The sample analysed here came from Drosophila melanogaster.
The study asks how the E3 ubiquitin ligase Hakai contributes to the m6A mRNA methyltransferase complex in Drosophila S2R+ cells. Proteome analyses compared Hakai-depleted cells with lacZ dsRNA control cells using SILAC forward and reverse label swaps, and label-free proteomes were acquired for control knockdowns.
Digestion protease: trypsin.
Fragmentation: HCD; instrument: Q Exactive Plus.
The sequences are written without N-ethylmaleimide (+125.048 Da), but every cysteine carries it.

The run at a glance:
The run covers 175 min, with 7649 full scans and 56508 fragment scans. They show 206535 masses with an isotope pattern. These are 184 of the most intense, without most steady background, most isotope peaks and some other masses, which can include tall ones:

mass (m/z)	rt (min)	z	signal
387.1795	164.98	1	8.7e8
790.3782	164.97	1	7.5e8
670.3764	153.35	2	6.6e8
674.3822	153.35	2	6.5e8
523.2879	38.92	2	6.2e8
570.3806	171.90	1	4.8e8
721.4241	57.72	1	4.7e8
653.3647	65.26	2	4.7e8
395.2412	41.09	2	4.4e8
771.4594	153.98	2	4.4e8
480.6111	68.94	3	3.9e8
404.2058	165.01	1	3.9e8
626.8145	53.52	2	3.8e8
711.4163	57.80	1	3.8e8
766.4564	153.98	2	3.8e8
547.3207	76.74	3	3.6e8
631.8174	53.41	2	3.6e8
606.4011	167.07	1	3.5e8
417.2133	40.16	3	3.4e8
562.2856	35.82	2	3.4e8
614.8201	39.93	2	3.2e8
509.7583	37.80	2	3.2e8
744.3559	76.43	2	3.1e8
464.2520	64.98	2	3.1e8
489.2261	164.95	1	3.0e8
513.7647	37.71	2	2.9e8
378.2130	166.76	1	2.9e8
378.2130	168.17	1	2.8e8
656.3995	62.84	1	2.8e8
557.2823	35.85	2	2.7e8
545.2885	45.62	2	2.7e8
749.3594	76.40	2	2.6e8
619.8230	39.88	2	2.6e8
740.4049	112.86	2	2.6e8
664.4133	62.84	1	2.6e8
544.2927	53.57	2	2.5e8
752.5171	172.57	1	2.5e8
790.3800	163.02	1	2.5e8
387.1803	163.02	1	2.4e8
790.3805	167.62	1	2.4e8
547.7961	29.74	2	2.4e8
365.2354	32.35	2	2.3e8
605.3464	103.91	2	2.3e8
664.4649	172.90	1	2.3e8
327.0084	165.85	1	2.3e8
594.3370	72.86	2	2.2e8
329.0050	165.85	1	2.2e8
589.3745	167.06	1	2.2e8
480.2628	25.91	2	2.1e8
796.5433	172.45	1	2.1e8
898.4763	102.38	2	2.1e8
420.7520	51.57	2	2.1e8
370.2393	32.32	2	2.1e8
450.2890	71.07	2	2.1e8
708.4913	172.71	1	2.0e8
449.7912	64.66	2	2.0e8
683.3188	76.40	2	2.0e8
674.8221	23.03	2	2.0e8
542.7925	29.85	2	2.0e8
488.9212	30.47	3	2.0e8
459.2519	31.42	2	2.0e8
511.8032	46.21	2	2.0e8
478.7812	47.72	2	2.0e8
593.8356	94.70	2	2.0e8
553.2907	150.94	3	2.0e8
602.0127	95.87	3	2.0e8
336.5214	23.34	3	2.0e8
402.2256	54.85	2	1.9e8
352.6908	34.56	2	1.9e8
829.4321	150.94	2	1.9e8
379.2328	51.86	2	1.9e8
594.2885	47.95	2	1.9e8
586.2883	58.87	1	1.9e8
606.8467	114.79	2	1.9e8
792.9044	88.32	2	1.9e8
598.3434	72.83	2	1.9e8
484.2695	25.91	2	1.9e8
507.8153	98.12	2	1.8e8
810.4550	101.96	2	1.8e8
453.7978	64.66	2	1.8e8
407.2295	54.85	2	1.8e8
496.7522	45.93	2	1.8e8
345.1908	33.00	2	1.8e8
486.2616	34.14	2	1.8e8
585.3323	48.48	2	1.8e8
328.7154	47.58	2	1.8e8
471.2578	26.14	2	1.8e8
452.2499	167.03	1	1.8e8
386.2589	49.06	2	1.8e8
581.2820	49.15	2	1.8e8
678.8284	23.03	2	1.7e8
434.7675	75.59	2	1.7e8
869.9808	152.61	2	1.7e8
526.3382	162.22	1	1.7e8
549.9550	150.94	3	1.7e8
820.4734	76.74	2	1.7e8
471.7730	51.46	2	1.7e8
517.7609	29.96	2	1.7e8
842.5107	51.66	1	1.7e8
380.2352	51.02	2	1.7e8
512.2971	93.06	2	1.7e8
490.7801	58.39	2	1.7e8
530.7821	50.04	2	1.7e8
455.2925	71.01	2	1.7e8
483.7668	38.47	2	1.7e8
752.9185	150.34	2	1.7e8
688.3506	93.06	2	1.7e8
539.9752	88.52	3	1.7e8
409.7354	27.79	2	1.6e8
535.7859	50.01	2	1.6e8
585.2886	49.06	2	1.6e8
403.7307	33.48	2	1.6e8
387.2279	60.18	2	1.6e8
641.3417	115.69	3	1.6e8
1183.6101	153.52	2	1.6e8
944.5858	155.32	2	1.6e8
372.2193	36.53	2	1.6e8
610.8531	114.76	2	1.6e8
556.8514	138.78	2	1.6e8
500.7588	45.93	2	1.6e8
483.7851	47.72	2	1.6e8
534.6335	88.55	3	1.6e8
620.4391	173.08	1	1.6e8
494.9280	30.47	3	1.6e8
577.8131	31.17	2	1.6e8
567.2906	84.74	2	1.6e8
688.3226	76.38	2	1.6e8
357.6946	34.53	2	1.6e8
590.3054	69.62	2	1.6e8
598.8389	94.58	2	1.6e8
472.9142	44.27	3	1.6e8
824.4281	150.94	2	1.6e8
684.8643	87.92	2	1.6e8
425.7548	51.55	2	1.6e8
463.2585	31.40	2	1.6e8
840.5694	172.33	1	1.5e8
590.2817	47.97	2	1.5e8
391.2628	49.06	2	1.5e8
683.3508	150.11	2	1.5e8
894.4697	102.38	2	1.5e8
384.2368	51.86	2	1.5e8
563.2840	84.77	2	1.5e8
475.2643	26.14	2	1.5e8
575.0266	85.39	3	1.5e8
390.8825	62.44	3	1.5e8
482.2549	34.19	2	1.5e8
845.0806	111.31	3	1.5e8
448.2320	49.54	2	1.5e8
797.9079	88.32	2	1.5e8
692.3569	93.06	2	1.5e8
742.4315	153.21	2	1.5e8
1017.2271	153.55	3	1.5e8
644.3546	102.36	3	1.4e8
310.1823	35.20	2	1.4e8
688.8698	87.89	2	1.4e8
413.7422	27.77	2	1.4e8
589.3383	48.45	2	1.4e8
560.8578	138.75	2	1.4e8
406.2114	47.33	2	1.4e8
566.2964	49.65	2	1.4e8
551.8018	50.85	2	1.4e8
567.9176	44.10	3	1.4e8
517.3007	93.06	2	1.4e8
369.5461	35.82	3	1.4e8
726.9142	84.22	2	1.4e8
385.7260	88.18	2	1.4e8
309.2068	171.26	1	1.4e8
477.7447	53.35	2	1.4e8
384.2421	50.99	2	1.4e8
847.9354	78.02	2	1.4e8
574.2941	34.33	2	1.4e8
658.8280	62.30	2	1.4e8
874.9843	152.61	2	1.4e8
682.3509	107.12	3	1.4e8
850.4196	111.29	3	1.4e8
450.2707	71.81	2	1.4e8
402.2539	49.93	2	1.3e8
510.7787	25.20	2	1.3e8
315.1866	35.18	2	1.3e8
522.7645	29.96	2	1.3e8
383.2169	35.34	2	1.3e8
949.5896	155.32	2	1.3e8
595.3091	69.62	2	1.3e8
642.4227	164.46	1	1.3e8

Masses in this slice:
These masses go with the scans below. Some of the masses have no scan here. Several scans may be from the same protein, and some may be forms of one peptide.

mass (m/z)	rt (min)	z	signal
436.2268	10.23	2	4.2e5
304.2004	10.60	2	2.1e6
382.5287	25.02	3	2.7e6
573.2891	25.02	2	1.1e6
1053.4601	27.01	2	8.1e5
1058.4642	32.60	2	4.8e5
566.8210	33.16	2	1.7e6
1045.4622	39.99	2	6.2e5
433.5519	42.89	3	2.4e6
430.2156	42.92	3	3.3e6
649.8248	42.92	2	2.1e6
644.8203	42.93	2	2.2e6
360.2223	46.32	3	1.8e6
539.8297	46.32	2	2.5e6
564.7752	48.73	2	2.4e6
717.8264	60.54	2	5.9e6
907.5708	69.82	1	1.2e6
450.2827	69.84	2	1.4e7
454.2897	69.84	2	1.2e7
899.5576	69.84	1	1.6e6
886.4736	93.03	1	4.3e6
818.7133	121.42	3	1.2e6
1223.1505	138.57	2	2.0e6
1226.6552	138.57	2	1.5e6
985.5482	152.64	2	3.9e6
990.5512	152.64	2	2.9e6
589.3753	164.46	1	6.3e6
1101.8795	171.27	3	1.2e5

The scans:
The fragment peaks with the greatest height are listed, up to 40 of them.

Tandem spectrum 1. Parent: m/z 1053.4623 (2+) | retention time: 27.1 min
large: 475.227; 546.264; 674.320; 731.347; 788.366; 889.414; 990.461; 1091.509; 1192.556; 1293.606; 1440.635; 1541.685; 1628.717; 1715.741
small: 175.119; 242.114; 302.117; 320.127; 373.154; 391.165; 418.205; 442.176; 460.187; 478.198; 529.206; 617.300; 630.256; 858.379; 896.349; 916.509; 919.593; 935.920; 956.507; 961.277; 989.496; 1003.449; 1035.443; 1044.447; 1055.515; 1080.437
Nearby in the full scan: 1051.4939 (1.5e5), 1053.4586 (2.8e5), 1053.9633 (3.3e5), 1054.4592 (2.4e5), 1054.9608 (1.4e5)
Candidate sequences: {"MSTASSTM(ox)TTTTTGGGAAGNER": "high, 99%"}
Source protein: Abelson interacting protein, isoform D (Abi, A0A0B4K774)
Assignments:
175.119 → y1
302.117 → b3-H2O
320.127 → b3
373.154 → b4-H2O
391.165 → b4
418.205 → y3
460.187 → b5-H2O
475.227 → y4
478.198 → b5
546.264 → y5
617.300 → y6
674.320 → y7
731.347 → y8
788.366 → y9
858.379 → y18^2
889.414 → y10
896.349 → b9-H2O
990.461 → y11
1044.447 → p-H2O^2
1091.509 → y12
1192.556 → y13
1293.606 → y14
1440.635 → y15
1541.685 → y16
1628.717 → y17
1715.741 → y18

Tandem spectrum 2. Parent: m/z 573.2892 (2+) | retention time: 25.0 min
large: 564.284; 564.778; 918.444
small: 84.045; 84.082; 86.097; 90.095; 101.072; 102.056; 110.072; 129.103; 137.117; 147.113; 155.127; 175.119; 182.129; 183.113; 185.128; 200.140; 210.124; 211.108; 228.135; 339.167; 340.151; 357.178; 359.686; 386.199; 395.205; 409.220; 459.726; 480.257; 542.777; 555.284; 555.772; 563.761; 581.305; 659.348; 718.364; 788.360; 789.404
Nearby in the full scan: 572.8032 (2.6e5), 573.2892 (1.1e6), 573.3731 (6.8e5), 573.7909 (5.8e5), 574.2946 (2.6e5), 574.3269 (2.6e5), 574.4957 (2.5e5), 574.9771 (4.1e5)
Candidate sequences: {"QVEAHTAFSR": "high, 99%"}
Source protein: NADPH-dependent diflavin oxidoreductase 1 (CG13667-RB, D0IQG3)
Assignments:
84.045 → E-H2O immonium
101.072 → a1
102.056 → E immonium
110.072 → H immonium
175.119 → y1
200.140 → a2
210.124 → b2-H2O
211.108 → b2-NH3
228.135 → b2
339.167 → b3-H2O
340.151 → b3-NH3
357.178 → b3
359.686 → y6^2
386.199 → y7-H2O^2
395.205 → y7^2
409.220 → y3
459.726 → y8^2
480.257 → y4
564.284 → p-H2O^2
564.778 → p-NH3^2
581.305 → y5
718.364 → y6
789.404 → y7
918.444 → y8

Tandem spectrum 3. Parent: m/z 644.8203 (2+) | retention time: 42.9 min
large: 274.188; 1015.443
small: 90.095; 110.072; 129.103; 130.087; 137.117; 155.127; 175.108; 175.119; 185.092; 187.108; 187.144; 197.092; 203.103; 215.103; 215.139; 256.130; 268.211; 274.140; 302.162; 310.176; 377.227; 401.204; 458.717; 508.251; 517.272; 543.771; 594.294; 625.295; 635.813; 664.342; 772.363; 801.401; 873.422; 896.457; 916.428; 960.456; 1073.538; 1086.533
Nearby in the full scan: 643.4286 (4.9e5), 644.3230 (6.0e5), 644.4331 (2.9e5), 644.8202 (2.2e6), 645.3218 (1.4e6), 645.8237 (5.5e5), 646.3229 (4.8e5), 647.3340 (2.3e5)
Candidate sequences: {"TTAVDHFQDVR": "high, 99%"}
Source protein: NADPH-dependent diflavin oxidoreductase 1 (CG13667-RB, D0IQG3)
Assignments:
110.072 → H immonium
175.108 → a2
175.119 → y1
185.092 → b2-H2O
187.108 → internal VD-CO
203.103 → b2
215.103 → internal VD
256.130 → b3-H2O
274.140 → b3
274.188 → y2
401.204 → y6^2
458.717 → y7^2
508.251 → y8^2
517.272 → y4
543.771 → y9^2
594.294 → y10^2
625.295 → b6
635.813 → p-H2O^2
664.342 → y5
772.363 → b7
801.401 → y6
916.428 → y7
1015.443 → b9
1086.533 → y9

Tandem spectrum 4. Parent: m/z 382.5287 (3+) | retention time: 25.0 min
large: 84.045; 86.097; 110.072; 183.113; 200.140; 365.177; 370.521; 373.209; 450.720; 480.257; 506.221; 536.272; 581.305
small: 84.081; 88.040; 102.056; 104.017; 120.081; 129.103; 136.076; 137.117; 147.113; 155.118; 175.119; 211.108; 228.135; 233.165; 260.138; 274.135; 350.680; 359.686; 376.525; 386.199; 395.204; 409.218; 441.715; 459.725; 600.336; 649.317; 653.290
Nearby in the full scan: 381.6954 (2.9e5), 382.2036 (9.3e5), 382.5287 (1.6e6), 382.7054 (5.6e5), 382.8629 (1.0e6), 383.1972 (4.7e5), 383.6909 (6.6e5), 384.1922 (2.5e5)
The same neutral mass as scan 2, at another charge and at about the same time. Recurring here: that scan's b2, y1, y3, y4, y5, y6^2, y7^2 and y8^2.
Candidate sequences: {"QVEAHTAFSR": "high, 99%"}
Source protein: NADPH-dependent diflavin oxidoreductase 1 (CG13667-RB, D0IQG3)
Assignments:
84.045 → E-H2O immonium
102.056 → E immonium
110.072 → H immonium
120.081 → F immonium
175.119 → y1
200.140 → a2
211.108 → b2-NH3
228.135 → b2
274.135 → b5-H2O^2
350.680 → y6-H2O^2
359.686 → y6^2
376.525 → p-H2O^3
386.199 → y7-H2O^2
395.204 → y7^2
409.218 → y3
450.720 → y8-H2O^2
459.725 → y8^2
480.257 → y4
581.305 → y5

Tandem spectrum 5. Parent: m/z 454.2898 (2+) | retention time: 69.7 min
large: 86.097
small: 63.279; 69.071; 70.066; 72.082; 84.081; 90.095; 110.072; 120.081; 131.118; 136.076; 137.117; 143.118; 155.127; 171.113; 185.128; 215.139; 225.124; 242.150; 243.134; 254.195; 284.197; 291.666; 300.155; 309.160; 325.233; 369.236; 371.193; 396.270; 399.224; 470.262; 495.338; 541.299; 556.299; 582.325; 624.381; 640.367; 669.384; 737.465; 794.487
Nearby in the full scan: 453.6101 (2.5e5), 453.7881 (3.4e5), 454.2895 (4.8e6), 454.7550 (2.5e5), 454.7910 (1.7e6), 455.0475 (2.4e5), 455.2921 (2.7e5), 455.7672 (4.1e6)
Candidate sequences: {"LGLENLLK(+8)": "high, 99%"}
Source protein: O-acyltransferase (mdy, Q8ST50)
Assignments:
86.097 → L/I immonium
137.117 → y1-H2O
143.118 → a2
155.127 → y1
171.113 → b2
215.139 → internal LE-CO
225.124 → internal LE-H2O
243.134 → internal LE
284.197 → b3
300.155 → internal GLE
369.236 → y6^2
470.262 → internal LENL
495.338 → y4
624.381 → y5
640.367 → b6
737.465 → y6
794.487 → y7

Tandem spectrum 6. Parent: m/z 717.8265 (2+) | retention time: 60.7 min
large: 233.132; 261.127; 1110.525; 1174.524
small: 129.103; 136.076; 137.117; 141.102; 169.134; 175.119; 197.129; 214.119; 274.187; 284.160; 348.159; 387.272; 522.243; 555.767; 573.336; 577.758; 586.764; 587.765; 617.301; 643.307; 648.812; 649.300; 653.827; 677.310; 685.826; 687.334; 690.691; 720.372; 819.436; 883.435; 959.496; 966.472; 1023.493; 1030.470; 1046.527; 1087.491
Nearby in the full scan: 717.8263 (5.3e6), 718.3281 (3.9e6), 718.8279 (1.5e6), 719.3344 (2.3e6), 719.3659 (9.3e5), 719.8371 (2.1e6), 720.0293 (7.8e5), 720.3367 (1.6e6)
Candidate sequences: no peptide assigned

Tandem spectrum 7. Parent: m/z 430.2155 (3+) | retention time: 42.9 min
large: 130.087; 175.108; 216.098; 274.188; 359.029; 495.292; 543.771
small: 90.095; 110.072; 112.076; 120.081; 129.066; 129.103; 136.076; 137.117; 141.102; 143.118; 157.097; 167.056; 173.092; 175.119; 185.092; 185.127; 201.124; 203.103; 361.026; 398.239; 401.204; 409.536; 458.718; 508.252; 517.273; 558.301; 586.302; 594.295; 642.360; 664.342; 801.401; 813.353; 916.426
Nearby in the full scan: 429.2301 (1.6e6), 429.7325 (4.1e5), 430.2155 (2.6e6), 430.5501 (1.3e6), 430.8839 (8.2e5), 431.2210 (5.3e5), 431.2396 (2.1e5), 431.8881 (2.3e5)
The same neutral mass as scan 3, in a different charge state and at about the same time. Shared peaks include scan 3's y5, y6, y6^2, y7, y7^2, y8^2, y9^2 and y10^2.
Candidate sequences: {"TTAVDHFQDVR": "high, 99%"}
Source protein: NADPH-dependent diflavin oxidoreductase 1 (CG13667-RB, D0IQG3)
Assignments:
110.072 → H immonium
120.081 → F immonium
173.092 → internal TA
175.108 → a2
175.119 → y1
185.092 → b2-H2O
203.103 → b2
274.188 → y2
401.204 → y6^2
458.718 → y7^2
508.252 → y8^2
517.273 → y4
543.771 → y9^2
594.295 → y10^2
664.342 → y5
801.401 → y6
916.426 → y7

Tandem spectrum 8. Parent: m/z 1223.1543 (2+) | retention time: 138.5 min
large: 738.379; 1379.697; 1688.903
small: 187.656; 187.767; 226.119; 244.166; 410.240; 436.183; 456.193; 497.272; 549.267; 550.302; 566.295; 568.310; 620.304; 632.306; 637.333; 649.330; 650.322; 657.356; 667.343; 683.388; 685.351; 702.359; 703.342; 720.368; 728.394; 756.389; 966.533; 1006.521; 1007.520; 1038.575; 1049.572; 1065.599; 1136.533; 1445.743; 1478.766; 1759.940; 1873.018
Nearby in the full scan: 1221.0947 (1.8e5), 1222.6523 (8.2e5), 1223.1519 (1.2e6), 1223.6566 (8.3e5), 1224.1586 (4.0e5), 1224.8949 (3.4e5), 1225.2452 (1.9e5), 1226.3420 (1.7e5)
Candidate sequences: {"TSTGPQLAPIVPEDQNLPGWVPK as its M+1 isotope": "fairly high, 90%"}
Source protein: Abelson interacting protein, isoform D (Abi, A0A0B4K774)
Assignments:
226.119 → internal PQ
244.166 → y2
410.240 → internal PQLA
657.356 → a7
667.343 → b7-H2O
683.388 → y6
685.351 → b7
728.394 → a8
738.379 → b8-H2O
756.389 → b8
966.533 → b10
1038.575 → y9
1049.572 → y19^2
1065.599 → b11
1379.697 → y12
1478.766 → y13
1688.903 → y15
1759.940 → y16
1873.018 → y17

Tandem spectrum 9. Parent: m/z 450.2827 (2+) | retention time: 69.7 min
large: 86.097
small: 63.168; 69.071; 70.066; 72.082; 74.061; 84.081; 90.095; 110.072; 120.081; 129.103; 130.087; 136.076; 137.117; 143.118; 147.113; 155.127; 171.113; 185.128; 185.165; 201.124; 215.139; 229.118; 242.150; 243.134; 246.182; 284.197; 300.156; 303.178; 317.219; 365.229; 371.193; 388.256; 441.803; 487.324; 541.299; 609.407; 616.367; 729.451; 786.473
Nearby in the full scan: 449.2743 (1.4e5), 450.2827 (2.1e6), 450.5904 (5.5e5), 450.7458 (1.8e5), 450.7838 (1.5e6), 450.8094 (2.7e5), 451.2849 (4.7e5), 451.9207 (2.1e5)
Relative to scan 5, this peptide measures about 8.01 Da lighter. The peaks in common include that scan's b2 and b3. Shifted by that mass, divided by the ion's charge: scan 5's y1 to 147.113, y4 to 487.324, y5 to 616.367, y6 to 729.451, y6^2 to 365.229.
Candidate sequences: {"LGLENLLK": "high, 99%"}
Source protein: O-acyltransferase (mdy, Q8ST50)
Assignments:
84.081 → K-NH3 immonium
86.097 → L/I immonium
129.103 → y1-H2O
130.087 → y1-NH3
143.118 → a2
147.113 → y1
171.113 → b2
215.139 → internal LE-CO
243.134 → internal LE
284.197 → b3
300.156 → internal GLE
365.229 → y6^2
487.324 → y4
616.367 → y5
729.451 → y6
786.473 → y7

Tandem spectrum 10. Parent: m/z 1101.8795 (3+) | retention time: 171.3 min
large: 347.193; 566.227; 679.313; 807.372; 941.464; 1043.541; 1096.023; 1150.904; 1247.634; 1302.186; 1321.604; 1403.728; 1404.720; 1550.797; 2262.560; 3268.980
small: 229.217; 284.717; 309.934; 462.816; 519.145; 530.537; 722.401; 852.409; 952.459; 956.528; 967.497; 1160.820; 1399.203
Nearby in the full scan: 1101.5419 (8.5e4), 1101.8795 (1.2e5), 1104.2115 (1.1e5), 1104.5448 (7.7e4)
Candidate sequences: none found

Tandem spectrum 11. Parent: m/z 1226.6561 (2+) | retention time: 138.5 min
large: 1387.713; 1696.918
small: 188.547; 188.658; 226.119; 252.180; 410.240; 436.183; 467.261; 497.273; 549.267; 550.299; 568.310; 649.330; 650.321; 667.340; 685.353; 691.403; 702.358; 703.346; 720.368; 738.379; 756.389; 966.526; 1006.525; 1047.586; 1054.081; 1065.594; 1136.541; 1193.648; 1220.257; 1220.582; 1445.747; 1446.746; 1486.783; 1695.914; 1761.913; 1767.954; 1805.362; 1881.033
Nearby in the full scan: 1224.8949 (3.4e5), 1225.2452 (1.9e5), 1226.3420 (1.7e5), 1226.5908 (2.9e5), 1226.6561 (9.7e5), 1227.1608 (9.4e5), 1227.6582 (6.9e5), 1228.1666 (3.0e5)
Candidate sequences: {"TSTGPQLAPIVPEDQNLPGWVPK(+8)": "fairly high, 90%"}
Source protein: Abelson interacting protein, isoform D (Abi, A0A0B4K774)
Assignments:
226.119 → internal PQ
252.180 → y2
410.240 → internal PQLA
667.340 → b7-H2O
685.353 → b7
691.403 → y6
738.379 → b8-H2O
756.389 → b8
966.526 → b10
1047.586 → b11-H2O
1065.594 → b11
1387.713 → y12
1486.783 → y13
1696.918 → y15
1761.913 → b17
1767.954 → y16
1881.033 → y17

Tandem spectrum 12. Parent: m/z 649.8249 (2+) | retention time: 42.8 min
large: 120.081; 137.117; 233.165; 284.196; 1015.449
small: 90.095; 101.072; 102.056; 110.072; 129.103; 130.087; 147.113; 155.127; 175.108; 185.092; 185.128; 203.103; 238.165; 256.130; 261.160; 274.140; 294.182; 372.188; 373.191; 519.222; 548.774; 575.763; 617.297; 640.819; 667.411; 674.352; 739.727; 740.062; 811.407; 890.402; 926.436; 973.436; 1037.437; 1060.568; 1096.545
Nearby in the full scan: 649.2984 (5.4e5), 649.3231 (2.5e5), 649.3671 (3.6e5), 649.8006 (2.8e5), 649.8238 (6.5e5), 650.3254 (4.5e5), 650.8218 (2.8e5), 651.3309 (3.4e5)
Relative to scan 3, this peptide measures about 10.01 Da heavier. The peaks in common include that scan's b2, b3 and b9. Shifted by that mass: scan 3's y1 to 185.128, y2 to 284.196, y5 to 674.352, y6 to 811.407, y7 to 926.436.
Candidate sequences: {"TTAVDHFQDVR(+10)": "high, 99%"}
Source protein: NADPH-dependent diflavin oxidoreductase 1 (CG13667-RB, D0IQG3)
Assignments:
101.072 → Q immonium
110.072 → H immonium
120.081 → F immonium
175.108 → a2
185.092 → b2-H2O
185.128 → y1
203.103 → b2
256.130 → b3-H2O
274.140 → b3
284.196 → y2
548.774 → y9^2
640.819 → p-H2O^2
674.352 → y5
811.407 → y6
926.436 → y7
1015.449 → b9
1096.545 → y9

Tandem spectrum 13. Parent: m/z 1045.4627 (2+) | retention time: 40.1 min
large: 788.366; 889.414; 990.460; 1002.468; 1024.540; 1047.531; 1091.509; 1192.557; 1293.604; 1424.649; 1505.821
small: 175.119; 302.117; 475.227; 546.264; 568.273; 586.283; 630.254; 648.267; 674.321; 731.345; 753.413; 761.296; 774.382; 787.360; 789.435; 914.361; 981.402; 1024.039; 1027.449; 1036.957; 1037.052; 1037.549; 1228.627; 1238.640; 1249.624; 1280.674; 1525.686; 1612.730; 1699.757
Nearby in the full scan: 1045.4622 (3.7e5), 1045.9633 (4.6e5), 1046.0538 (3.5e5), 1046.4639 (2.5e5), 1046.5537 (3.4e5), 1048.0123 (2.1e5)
Relative to scan 1, the neutral mass is about 16.00 Da lighter. Recurring here: that scan's y7, y8, y9, y10, y11, y12, y13 and y14. Shifted by that mass: scan 1's y15 to 1424.649, y16 to 1525.686, y17 to 1612.730, y18 to 1699.757.
Candidate sequences: {"MSTASSTMTTTTTGGGAAGNER": "high, 99%"}
Source protein: Abelson interacting protein, isoform D (Abi, A0A0B4K774)
Assignments:
175.119 → y1
302.117 → b3-H2O
475.227 → y4
546.264 → y5
648.267 → b7-H2O
674.321 → y7
731.345 → y8
788.366 → y9
889.414 → y10
981.402 → b10-H2O
990.460 → y11
1036.957 → p-NH3^2
1091.509 → y12
1192.557 → y13
1293.604 → y14
1424.649 → y15
1525.686 → y16
1612.730 → y17
1699.757 → y18

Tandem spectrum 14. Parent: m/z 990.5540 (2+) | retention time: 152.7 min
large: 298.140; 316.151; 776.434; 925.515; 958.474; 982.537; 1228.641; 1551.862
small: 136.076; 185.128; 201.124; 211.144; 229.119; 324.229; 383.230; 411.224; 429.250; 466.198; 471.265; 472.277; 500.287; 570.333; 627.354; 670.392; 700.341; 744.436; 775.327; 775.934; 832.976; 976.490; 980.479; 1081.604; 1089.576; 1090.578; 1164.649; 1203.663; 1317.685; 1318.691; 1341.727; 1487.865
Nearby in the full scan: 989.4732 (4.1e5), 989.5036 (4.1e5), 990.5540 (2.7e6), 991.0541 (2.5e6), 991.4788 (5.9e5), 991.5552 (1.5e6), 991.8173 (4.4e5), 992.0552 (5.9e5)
Candidate sequences: {"DLSIPLIM(ox)VGPGTGIAPFR(+10)": "high, 99%"}
Source protein: NADPH-dependent diflavin oxidoreductase 1 (CG13667-RB, D0IQG3)
Assignments:
185.128 → y1
201.124 → a2
211.144 → internal IP
229.119 → b2
298.140 → b3-H2O
316.151 → b3
324.229 → internal IPL
411.224 → b4-H2O
429.250 → y3
471.265 → internal PLIM(ox)
500.287 → y4
570.333 → internal PLIM(ox)V
627.354 → internal PLIM(ox)VG
670.392 → y6
744.436 → y15-CH4SO^2
776.434 → y15^2
832.976 → y16^2
925.515 → y9
982.537 → y10
1081.604 → y11
1164.649 → y12-CH4SO
1228.641 → y12
1341.727 → y13
1487.865 → y15-CH4SO
1551.862 → b16

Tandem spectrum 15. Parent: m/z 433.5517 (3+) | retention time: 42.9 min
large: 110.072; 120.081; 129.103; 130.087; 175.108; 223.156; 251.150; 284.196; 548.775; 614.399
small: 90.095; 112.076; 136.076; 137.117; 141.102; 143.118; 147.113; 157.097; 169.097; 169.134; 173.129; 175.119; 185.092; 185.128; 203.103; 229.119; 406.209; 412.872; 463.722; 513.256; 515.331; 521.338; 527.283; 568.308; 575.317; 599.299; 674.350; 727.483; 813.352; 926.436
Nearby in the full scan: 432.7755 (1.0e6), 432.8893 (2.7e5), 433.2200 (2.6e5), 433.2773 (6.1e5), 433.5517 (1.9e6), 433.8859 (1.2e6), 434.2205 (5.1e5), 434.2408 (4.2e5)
Same neutral mass as scan 12, at another charge and at about the same time. Shared peaks include scan 12's b2, y1, y2, y5, y7 and y9^2.
Candidate sequences: {"TTAVDHFQDVR(+10)": "high, 99%"}
Source protein: NADPH-dependent diflavin oxidoreductase 1 (CG13667-RB, D0IQG3)
Assignments:
110.072 → H immonium
120.081 → F immonium
175.108 → a2
185.092 → b2-H2O
185.128 → y1
203.103 → b2
284.196 → y2
406.209 → y6^2
463.722 → y7^2
513.256 → y8^2
527.283 → y4
548.775 → y9^2
599.299 → y10^2
674.350 → y5
926.436 → y7

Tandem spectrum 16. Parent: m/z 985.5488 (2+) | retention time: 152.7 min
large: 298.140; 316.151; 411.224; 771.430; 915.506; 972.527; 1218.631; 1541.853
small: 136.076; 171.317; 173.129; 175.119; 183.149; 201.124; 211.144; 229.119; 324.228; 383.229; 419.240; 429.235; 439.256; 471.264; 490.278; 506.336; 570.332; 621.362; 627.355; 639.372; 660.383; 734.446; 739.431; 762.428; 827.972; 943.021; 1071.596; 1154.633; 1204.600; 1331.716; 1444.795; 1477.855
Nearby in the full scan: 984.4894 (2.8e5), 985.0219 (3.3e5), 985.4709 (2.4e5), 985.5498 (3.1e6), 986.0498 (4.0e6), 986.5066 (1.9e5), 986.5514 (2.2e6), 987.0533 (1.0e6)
Relative to scan 14, this peptide measures about 10.01 Da lighter. The peaks in common include scan 14's b2 and b3. Moved by the same mass: that scan's y1 to 175.119, y3 to 419.240, y4 to 490.278, y6 to 660.383, y9 to 915.506.
Candidate sequences: {"DLSIPLIM(ox)VGPGTGIAPFR": "high, 99%"}
Source protein: NADPH-dependent diflavin oxidoreductase 1 (CG13667-RB, D0IQG3)
Assignments:
175.119 → y1
183.149 → internal IP-CO
201.124 → a2
211.144 → internal IP
229.119 → b2
298.140 → b3-H2O
316.151 → b3
324.228 → internal IPL
411.224 → b4-H2O
419.240 → y3
429.235 → b4
471.264 → internal PLIM(ox)
490.278 → y4
570.332 → internal PLIM(ox)V
621.362 → b6-H2O
627.355 → internal PLIM(ox)VG
639.372 → b6
660.383 → y6
734.446 → b7-H2O
739.431 → y15-CH4SO^2
762.428 → y15-H2O^2
771.430 → y15^2
827.972 → y16^2
915.506 → y9
972.527 → y10
1071.596 → y11
1154.633 → y12-CH4SO
1218.631 → y12
1331.716 → y13
1444.795 → y14
1477.855 → y15-CH4SO
1541.853 → y15

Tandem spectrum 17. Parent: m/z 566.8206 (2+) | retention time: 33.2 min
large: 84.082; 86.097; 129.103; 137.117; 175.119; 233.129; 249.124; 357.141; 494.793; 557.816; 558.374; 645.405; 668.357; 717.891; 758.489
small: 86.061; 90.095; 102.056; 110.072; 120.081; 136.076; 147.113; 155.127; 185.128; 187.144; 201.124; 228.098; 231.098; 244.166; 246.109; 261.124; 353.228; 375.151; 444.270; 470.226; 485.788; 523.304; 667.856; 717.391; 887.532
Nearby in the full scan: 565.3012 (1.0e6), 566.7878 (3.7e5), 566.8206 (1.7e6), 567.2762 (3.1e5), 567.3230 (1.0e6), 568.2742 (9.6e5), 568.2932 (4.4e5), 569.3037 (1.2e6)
Candidate sequences: {"SGTELSGVVKR": "high, 99%"}
Source protein: NADPH-dependent diflavin oxidoreductase 1 (CG13667-RB, D0IQG3)
Assignments:
84.082 → K-NH3 immonium
86.097 → L/I immonium
102.056 → E immonium
175.119 → y1
201.124 → internal LS
228.098 → b3-H2O
231.098 → internal TE
246.109 → b3
357.141 → b4-H2O
375.151 → b4
444.270 → y8^2
470.226 → b5-H2O
485.788 → y9-H2O^2
494.793 → y9^2
523.304 → y10^2
557.816 → p-H2O^2
558.374 → y5
645.405 → y6
758.489 → y7
887.532 → y8

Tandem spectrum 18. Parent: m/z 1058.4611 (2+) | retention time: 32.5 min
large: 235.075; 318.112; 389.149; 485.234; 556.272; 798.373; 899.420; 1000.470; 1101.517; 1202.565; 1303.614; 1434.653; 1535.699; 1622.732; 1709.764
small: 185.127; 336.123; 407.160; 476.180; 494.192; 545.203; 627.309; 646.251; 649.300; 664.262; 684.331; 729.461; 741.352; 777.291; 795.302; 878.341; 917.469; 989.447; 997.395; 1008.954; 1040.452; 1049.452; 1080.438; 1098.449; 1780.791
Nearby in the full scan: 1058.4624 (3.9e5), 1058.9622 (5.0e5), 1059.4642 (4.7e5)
Relative to scan 1, this peptide measures about 10.00 Da heavier. Moved by the same mass: scan 1's y4 to 485.234, y5 to 556.272, y6 to 627.309, y7 to 684.331, y8 to 741.352.
Candidate sequences: {"M(ox)STASSTMTTTTTGGGAAGNER(+10)": "high, 99%"}
Source protein: Abelson interacting protein, isoform D (Abi, A0A0B4K774)
Assignments:
185.127 → y1
235.075 → b2
318.112 → b3-H2O
336.123 → b3
389.149 → b4-H2O
407.160 → b4
476.180 → b5-H2O
485.234 → y4
494.192 → b5
556.272 → y5
627.309 → y6
664.262 → b7-H2O
684.331 → y7
741.352 → y8
795.302 → b8-H2O
798.373 → y9
899.420 → y10
997.395 → b10-H2O
1000.470 → y11
1049.452 → p-H2O^2
1098.449 → b11-H2O
1101.517 → y12
1202.565 → y13
1303.614 → y14
1434.653 → y15
1535.699 → y16
1622.732 → y17
1709.764 → y18
1780.791 → y19

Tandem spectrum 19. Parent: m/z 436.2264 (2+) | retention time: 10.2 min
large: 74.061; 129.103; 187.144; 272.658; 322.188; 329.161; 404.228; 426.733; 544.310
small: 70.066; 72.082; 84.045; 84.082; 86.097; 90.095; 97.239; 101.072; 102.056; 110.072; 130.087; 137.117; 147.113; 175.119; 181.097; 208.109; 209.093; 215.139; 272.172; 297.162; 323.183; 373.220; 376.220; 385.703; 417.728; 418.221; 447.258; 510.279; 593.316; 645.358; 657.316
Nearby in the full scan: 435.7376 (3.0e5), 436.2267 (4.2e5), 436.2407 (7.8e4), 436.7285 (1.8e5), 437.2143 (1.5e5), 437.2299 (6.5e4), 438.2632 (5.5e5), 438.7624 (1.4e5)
Candidate sequences: {"TIM(ox)HTPR": "high, 99%"}
Source protein: NADPH-dependent diflavin oxidoreductase 1 (CG13667-RB, D0IQG3)
Assignments:
70.066 → P immonium
74.061 → a1
86.097 → L/I immonium
110.072 → H immonium
175.119 → y1
187.144 → a2
215.139 → b2
272.172 → y2
297.162 → y5-CH4SO^2
329.161 → y5^2
373.220 → y3
385.703 → y6^2
404.228 → p-CH4SO^2
510.279 → y4
593.316 → y5-CH4SO
657.316 → y5

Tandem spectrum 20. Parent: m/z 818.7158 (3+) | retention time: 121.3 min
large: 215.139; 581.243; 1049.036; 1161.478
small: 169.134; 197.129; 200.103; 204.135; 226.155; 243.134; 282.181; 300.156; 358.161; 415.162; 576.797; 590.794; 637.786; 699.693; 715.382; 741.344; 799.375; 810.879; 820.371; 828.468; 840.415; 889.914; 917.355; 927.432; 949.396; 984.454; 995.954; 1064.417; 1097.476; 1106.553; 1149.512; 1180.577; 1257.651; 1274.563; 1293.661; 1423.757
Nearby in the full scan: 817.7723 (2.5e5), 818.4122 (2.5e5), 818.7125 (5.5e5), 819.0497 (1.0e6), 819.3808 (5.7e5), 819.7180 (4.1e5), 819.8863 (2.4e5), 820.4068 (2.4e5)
Candidate sequences: {"ESHQLGFQGPVLPFDEYDM(ox)TK": "fairly high, 90%"}
Source protein: NADPH-dependent diflavin oxidoreductase 1 (CG13667-RB, D0IQG3)
Assignments:
581.243 → y9^2
590.794 → b11^2
637.786 → y10^2
799.375 → b7
917.355 → y7
927.432 → b8
984.454 → b9
1064.417 → y8
1097.476 → y9-CH4SO
1161.478 → y9
1180.577 → b11
1274.563 → y10
1293.661 → b12

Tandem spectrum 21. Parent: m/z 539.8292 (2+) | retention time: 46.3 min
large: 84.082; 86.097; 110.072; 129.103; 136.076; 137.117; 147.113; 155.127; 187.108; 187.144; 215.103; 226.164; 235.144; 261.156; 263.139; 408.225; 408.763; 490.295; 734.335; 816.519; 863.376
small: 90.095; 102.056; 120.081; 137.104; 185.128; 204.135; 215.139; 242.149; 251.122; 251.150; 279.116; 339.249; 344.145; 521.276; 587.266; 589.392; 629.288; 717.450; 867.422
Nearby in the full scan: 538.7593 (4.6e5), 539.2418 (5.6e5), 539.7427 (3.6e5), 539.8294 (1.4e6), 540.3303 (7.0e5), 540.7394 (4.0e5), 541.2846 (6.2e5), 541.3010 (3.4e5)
Candidate sequences: {"VYVQHLIAK(+8)": "high, 99%"}
Source protein: NADPH-dependent diflavin oxidoreductase 1 (CG13667-RB, D0IQG3)
Assignments:
86.097 → L/I immonium
110.072 → H immonium
136.076 → Y immonium
137.117 → y1-H2O
155.127 → y1
185.128 → internal IA
226.164 → y2
235.144 → a2
251.150 → internal HL
263.139 → b2
339.249 → y3
408.763 → y7^2
490.295 → y8^2
589.392 → y5
717.450 → y6
816.519 → y7

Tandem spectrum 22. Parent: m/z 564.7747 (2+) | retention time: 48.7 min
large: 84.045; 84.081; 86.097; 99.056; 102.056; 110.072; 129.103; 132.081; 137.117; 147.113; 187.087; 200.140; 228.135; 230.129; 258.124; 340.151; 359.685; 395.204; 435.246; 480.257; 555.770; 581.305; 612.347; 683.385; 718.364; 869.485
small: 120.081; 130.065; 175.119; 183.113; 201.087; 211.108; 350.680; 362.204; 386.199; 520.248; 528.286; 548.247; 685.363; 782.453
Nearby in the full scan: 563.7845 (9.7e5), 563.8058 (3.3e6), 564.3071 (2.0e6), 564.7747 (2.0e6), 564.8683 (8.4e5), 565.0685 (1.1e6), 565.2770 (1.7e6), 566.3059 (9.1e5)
Compared with scan 2, this peptide measures about 17.03 Da lighter. Recurring here: scan 2's y1, y4, y5, y6, y6^2 and y7^2. Shifted by that mass: scan 2's b2 to 211.108, b3 to 340.151.
Candidate sequences: {"(pyro)-QVEAHTAFSR": "high, 99%"}
Source protein: NADPH-dependent diflavin oxidoreductase 1 (CG13667-RB, D0IQG3)
Assignments:
84.045 → a1
102.056 → E immonium
110.072 → H immonium
120.081 → F immonium
175.119 → y1
183.113 → a2
211.108 → b2
340.151 → b3
350.680 → y6-H2O^2
359.685 → y6^2
386.199 → y7-H2O^2
395.204 → y7^2
480.257 → y4
520.248 → a5
548.247 → b5
555.770 → p-H2O^2
581.305 → y5
718.364 → y6

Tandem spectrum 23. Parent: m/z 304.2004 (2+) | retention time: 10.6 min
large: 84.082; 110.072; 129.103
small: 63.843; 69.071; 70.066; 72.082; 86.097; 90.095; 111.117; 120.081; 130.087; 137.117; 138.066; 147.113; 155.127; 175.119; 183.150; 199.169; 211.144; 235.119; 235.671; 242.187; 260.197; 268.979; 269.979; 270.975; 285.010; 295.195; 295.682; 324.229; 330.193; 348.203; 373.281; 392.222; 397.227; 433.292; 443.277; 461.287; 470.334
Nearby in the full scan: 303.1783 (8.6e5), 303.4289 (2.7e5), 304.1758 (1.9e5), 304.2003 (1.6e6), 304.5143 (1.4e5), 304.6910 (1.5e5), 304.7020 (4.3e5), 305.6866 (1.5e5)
Candidate sequences: none found

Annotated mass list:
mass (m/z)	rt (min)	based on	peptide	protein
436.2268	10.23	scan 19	TIM(ox)HTPR	NADPH-dependent diflavin oxidoreductase 1 (D0IQG3)
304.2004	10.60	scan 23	unknown	-
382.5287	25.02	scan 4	QVEAHTAFSR	NADPH-dependent diflavin oxidoreductase 1 (D0IQG3)
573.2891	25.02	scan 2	QVEAHTAFSR	NADPH-dependent diflavin oxidoreductase 1 (D0IQG3)
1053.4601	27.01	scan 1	MSTASSTM(ox)TTTTTGGGAAGNER	Abi
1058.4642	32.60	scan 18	M(ox)STASSTMTTTTTGGGAAGNER(+10)	Abi
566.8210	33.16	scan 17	SGTELSGVVKR	NADPH-dependent diflavin oxidoreductase 1 (D0IQG3)
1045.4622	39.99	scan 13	MSTASSTMTTTTTGGGAAGNER	Abi
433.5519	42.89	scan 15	TTAVDHFQDVR(+10)	NADPH-dependent diflavin oxidoreductase 1 (D0IQG3)
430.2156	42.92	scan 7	TTAVDHFQDVR	NADPH-dependent diflavin oxidoreductase 1 (D0IQG3)
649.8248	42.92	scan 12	TTAVDHFQDVR(+10)	NADPH-dependent diflavin oxidoreductase 1 (D0IQG3)
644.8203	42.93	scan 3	TTAVDHFQDVR	NADPH-dependent diflavin oxidoreductase 1 (D0IQG3)
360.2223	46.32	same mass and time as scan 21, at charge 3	VYVQHLIAK(+8)	NADPH-dependent diflavin oxidoreductase 1 (D0IQG3)
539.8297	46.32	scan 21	VYVQHLIAK(+8)	NADPH-dependent diflavin oxidoreductase 1 (D0IQG3)
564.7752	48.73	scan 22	(pyro)-QVEAHTAFSR	NADPH-dependent diflavin oxidoreductase 1 (D0IQG3)
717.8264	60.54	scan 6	unknown	-
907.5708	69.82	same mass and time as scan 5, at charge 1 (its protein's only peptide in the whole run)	LGLENLLK(+8)	mdy (rests on one peptide)
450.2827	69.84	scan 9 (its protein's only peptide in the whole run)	LGLENLLK	mdy (rests on one peptide)
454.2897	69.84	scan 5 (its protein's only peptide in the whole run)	LGLENLLK(+8)	mdy (rests on one peptide)
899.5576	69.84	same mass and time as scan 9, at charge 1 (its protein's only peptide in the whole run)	LGLENLLK	mdy (rests on one peptide)
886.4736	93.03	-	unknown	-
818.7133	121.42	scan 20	ESHQLGFQGPVLPFDEYDM(ox)TK	NADPH-dependent diflavin oxidoreductase 1 (D0IQG3)
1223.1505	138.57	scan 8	TSTGPQLAPIVPEDQNLPGWVPK as its M+1 isotope	Abi
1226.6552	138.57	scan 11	TSTGPQLAPIVPEDQNLPGWVPK(+8)	Abi
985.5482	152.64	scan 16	DLSIPLIM(ox)VGPGTGIAPFR	NADPH-dependent diflavin oxidoreductase 1 (D0IQG3)
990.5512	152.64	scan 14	DLSIPLIM(ox)VGPGTGIAPFR(+10)	NADPH-dependent diflavin oxidoreductase 1 (D0IQG3)
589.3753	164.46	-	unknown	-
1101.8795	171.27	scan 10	unknown	-

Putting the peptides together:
- Scans 1, 8, 11, 13 and 18: 2 peptides of Abelson interacting protein, isoform D (Abi, A0A0B4K774). These scans cover residues 260-281 and 396-418 of its 477 residues.
- Scans 2, 3, 4, 7, 12, 14, 15, 16, 17, 19, 20, 21 and 22: 7 peptides of NADPH-dependent diflavin oxidoreductase 1 (CG13667-RB, D0IQG3). These scans cover residues 24-44, 207-217, 399-405, 418-428, 436-454, 500-509 and 515-523 of its 582 residues.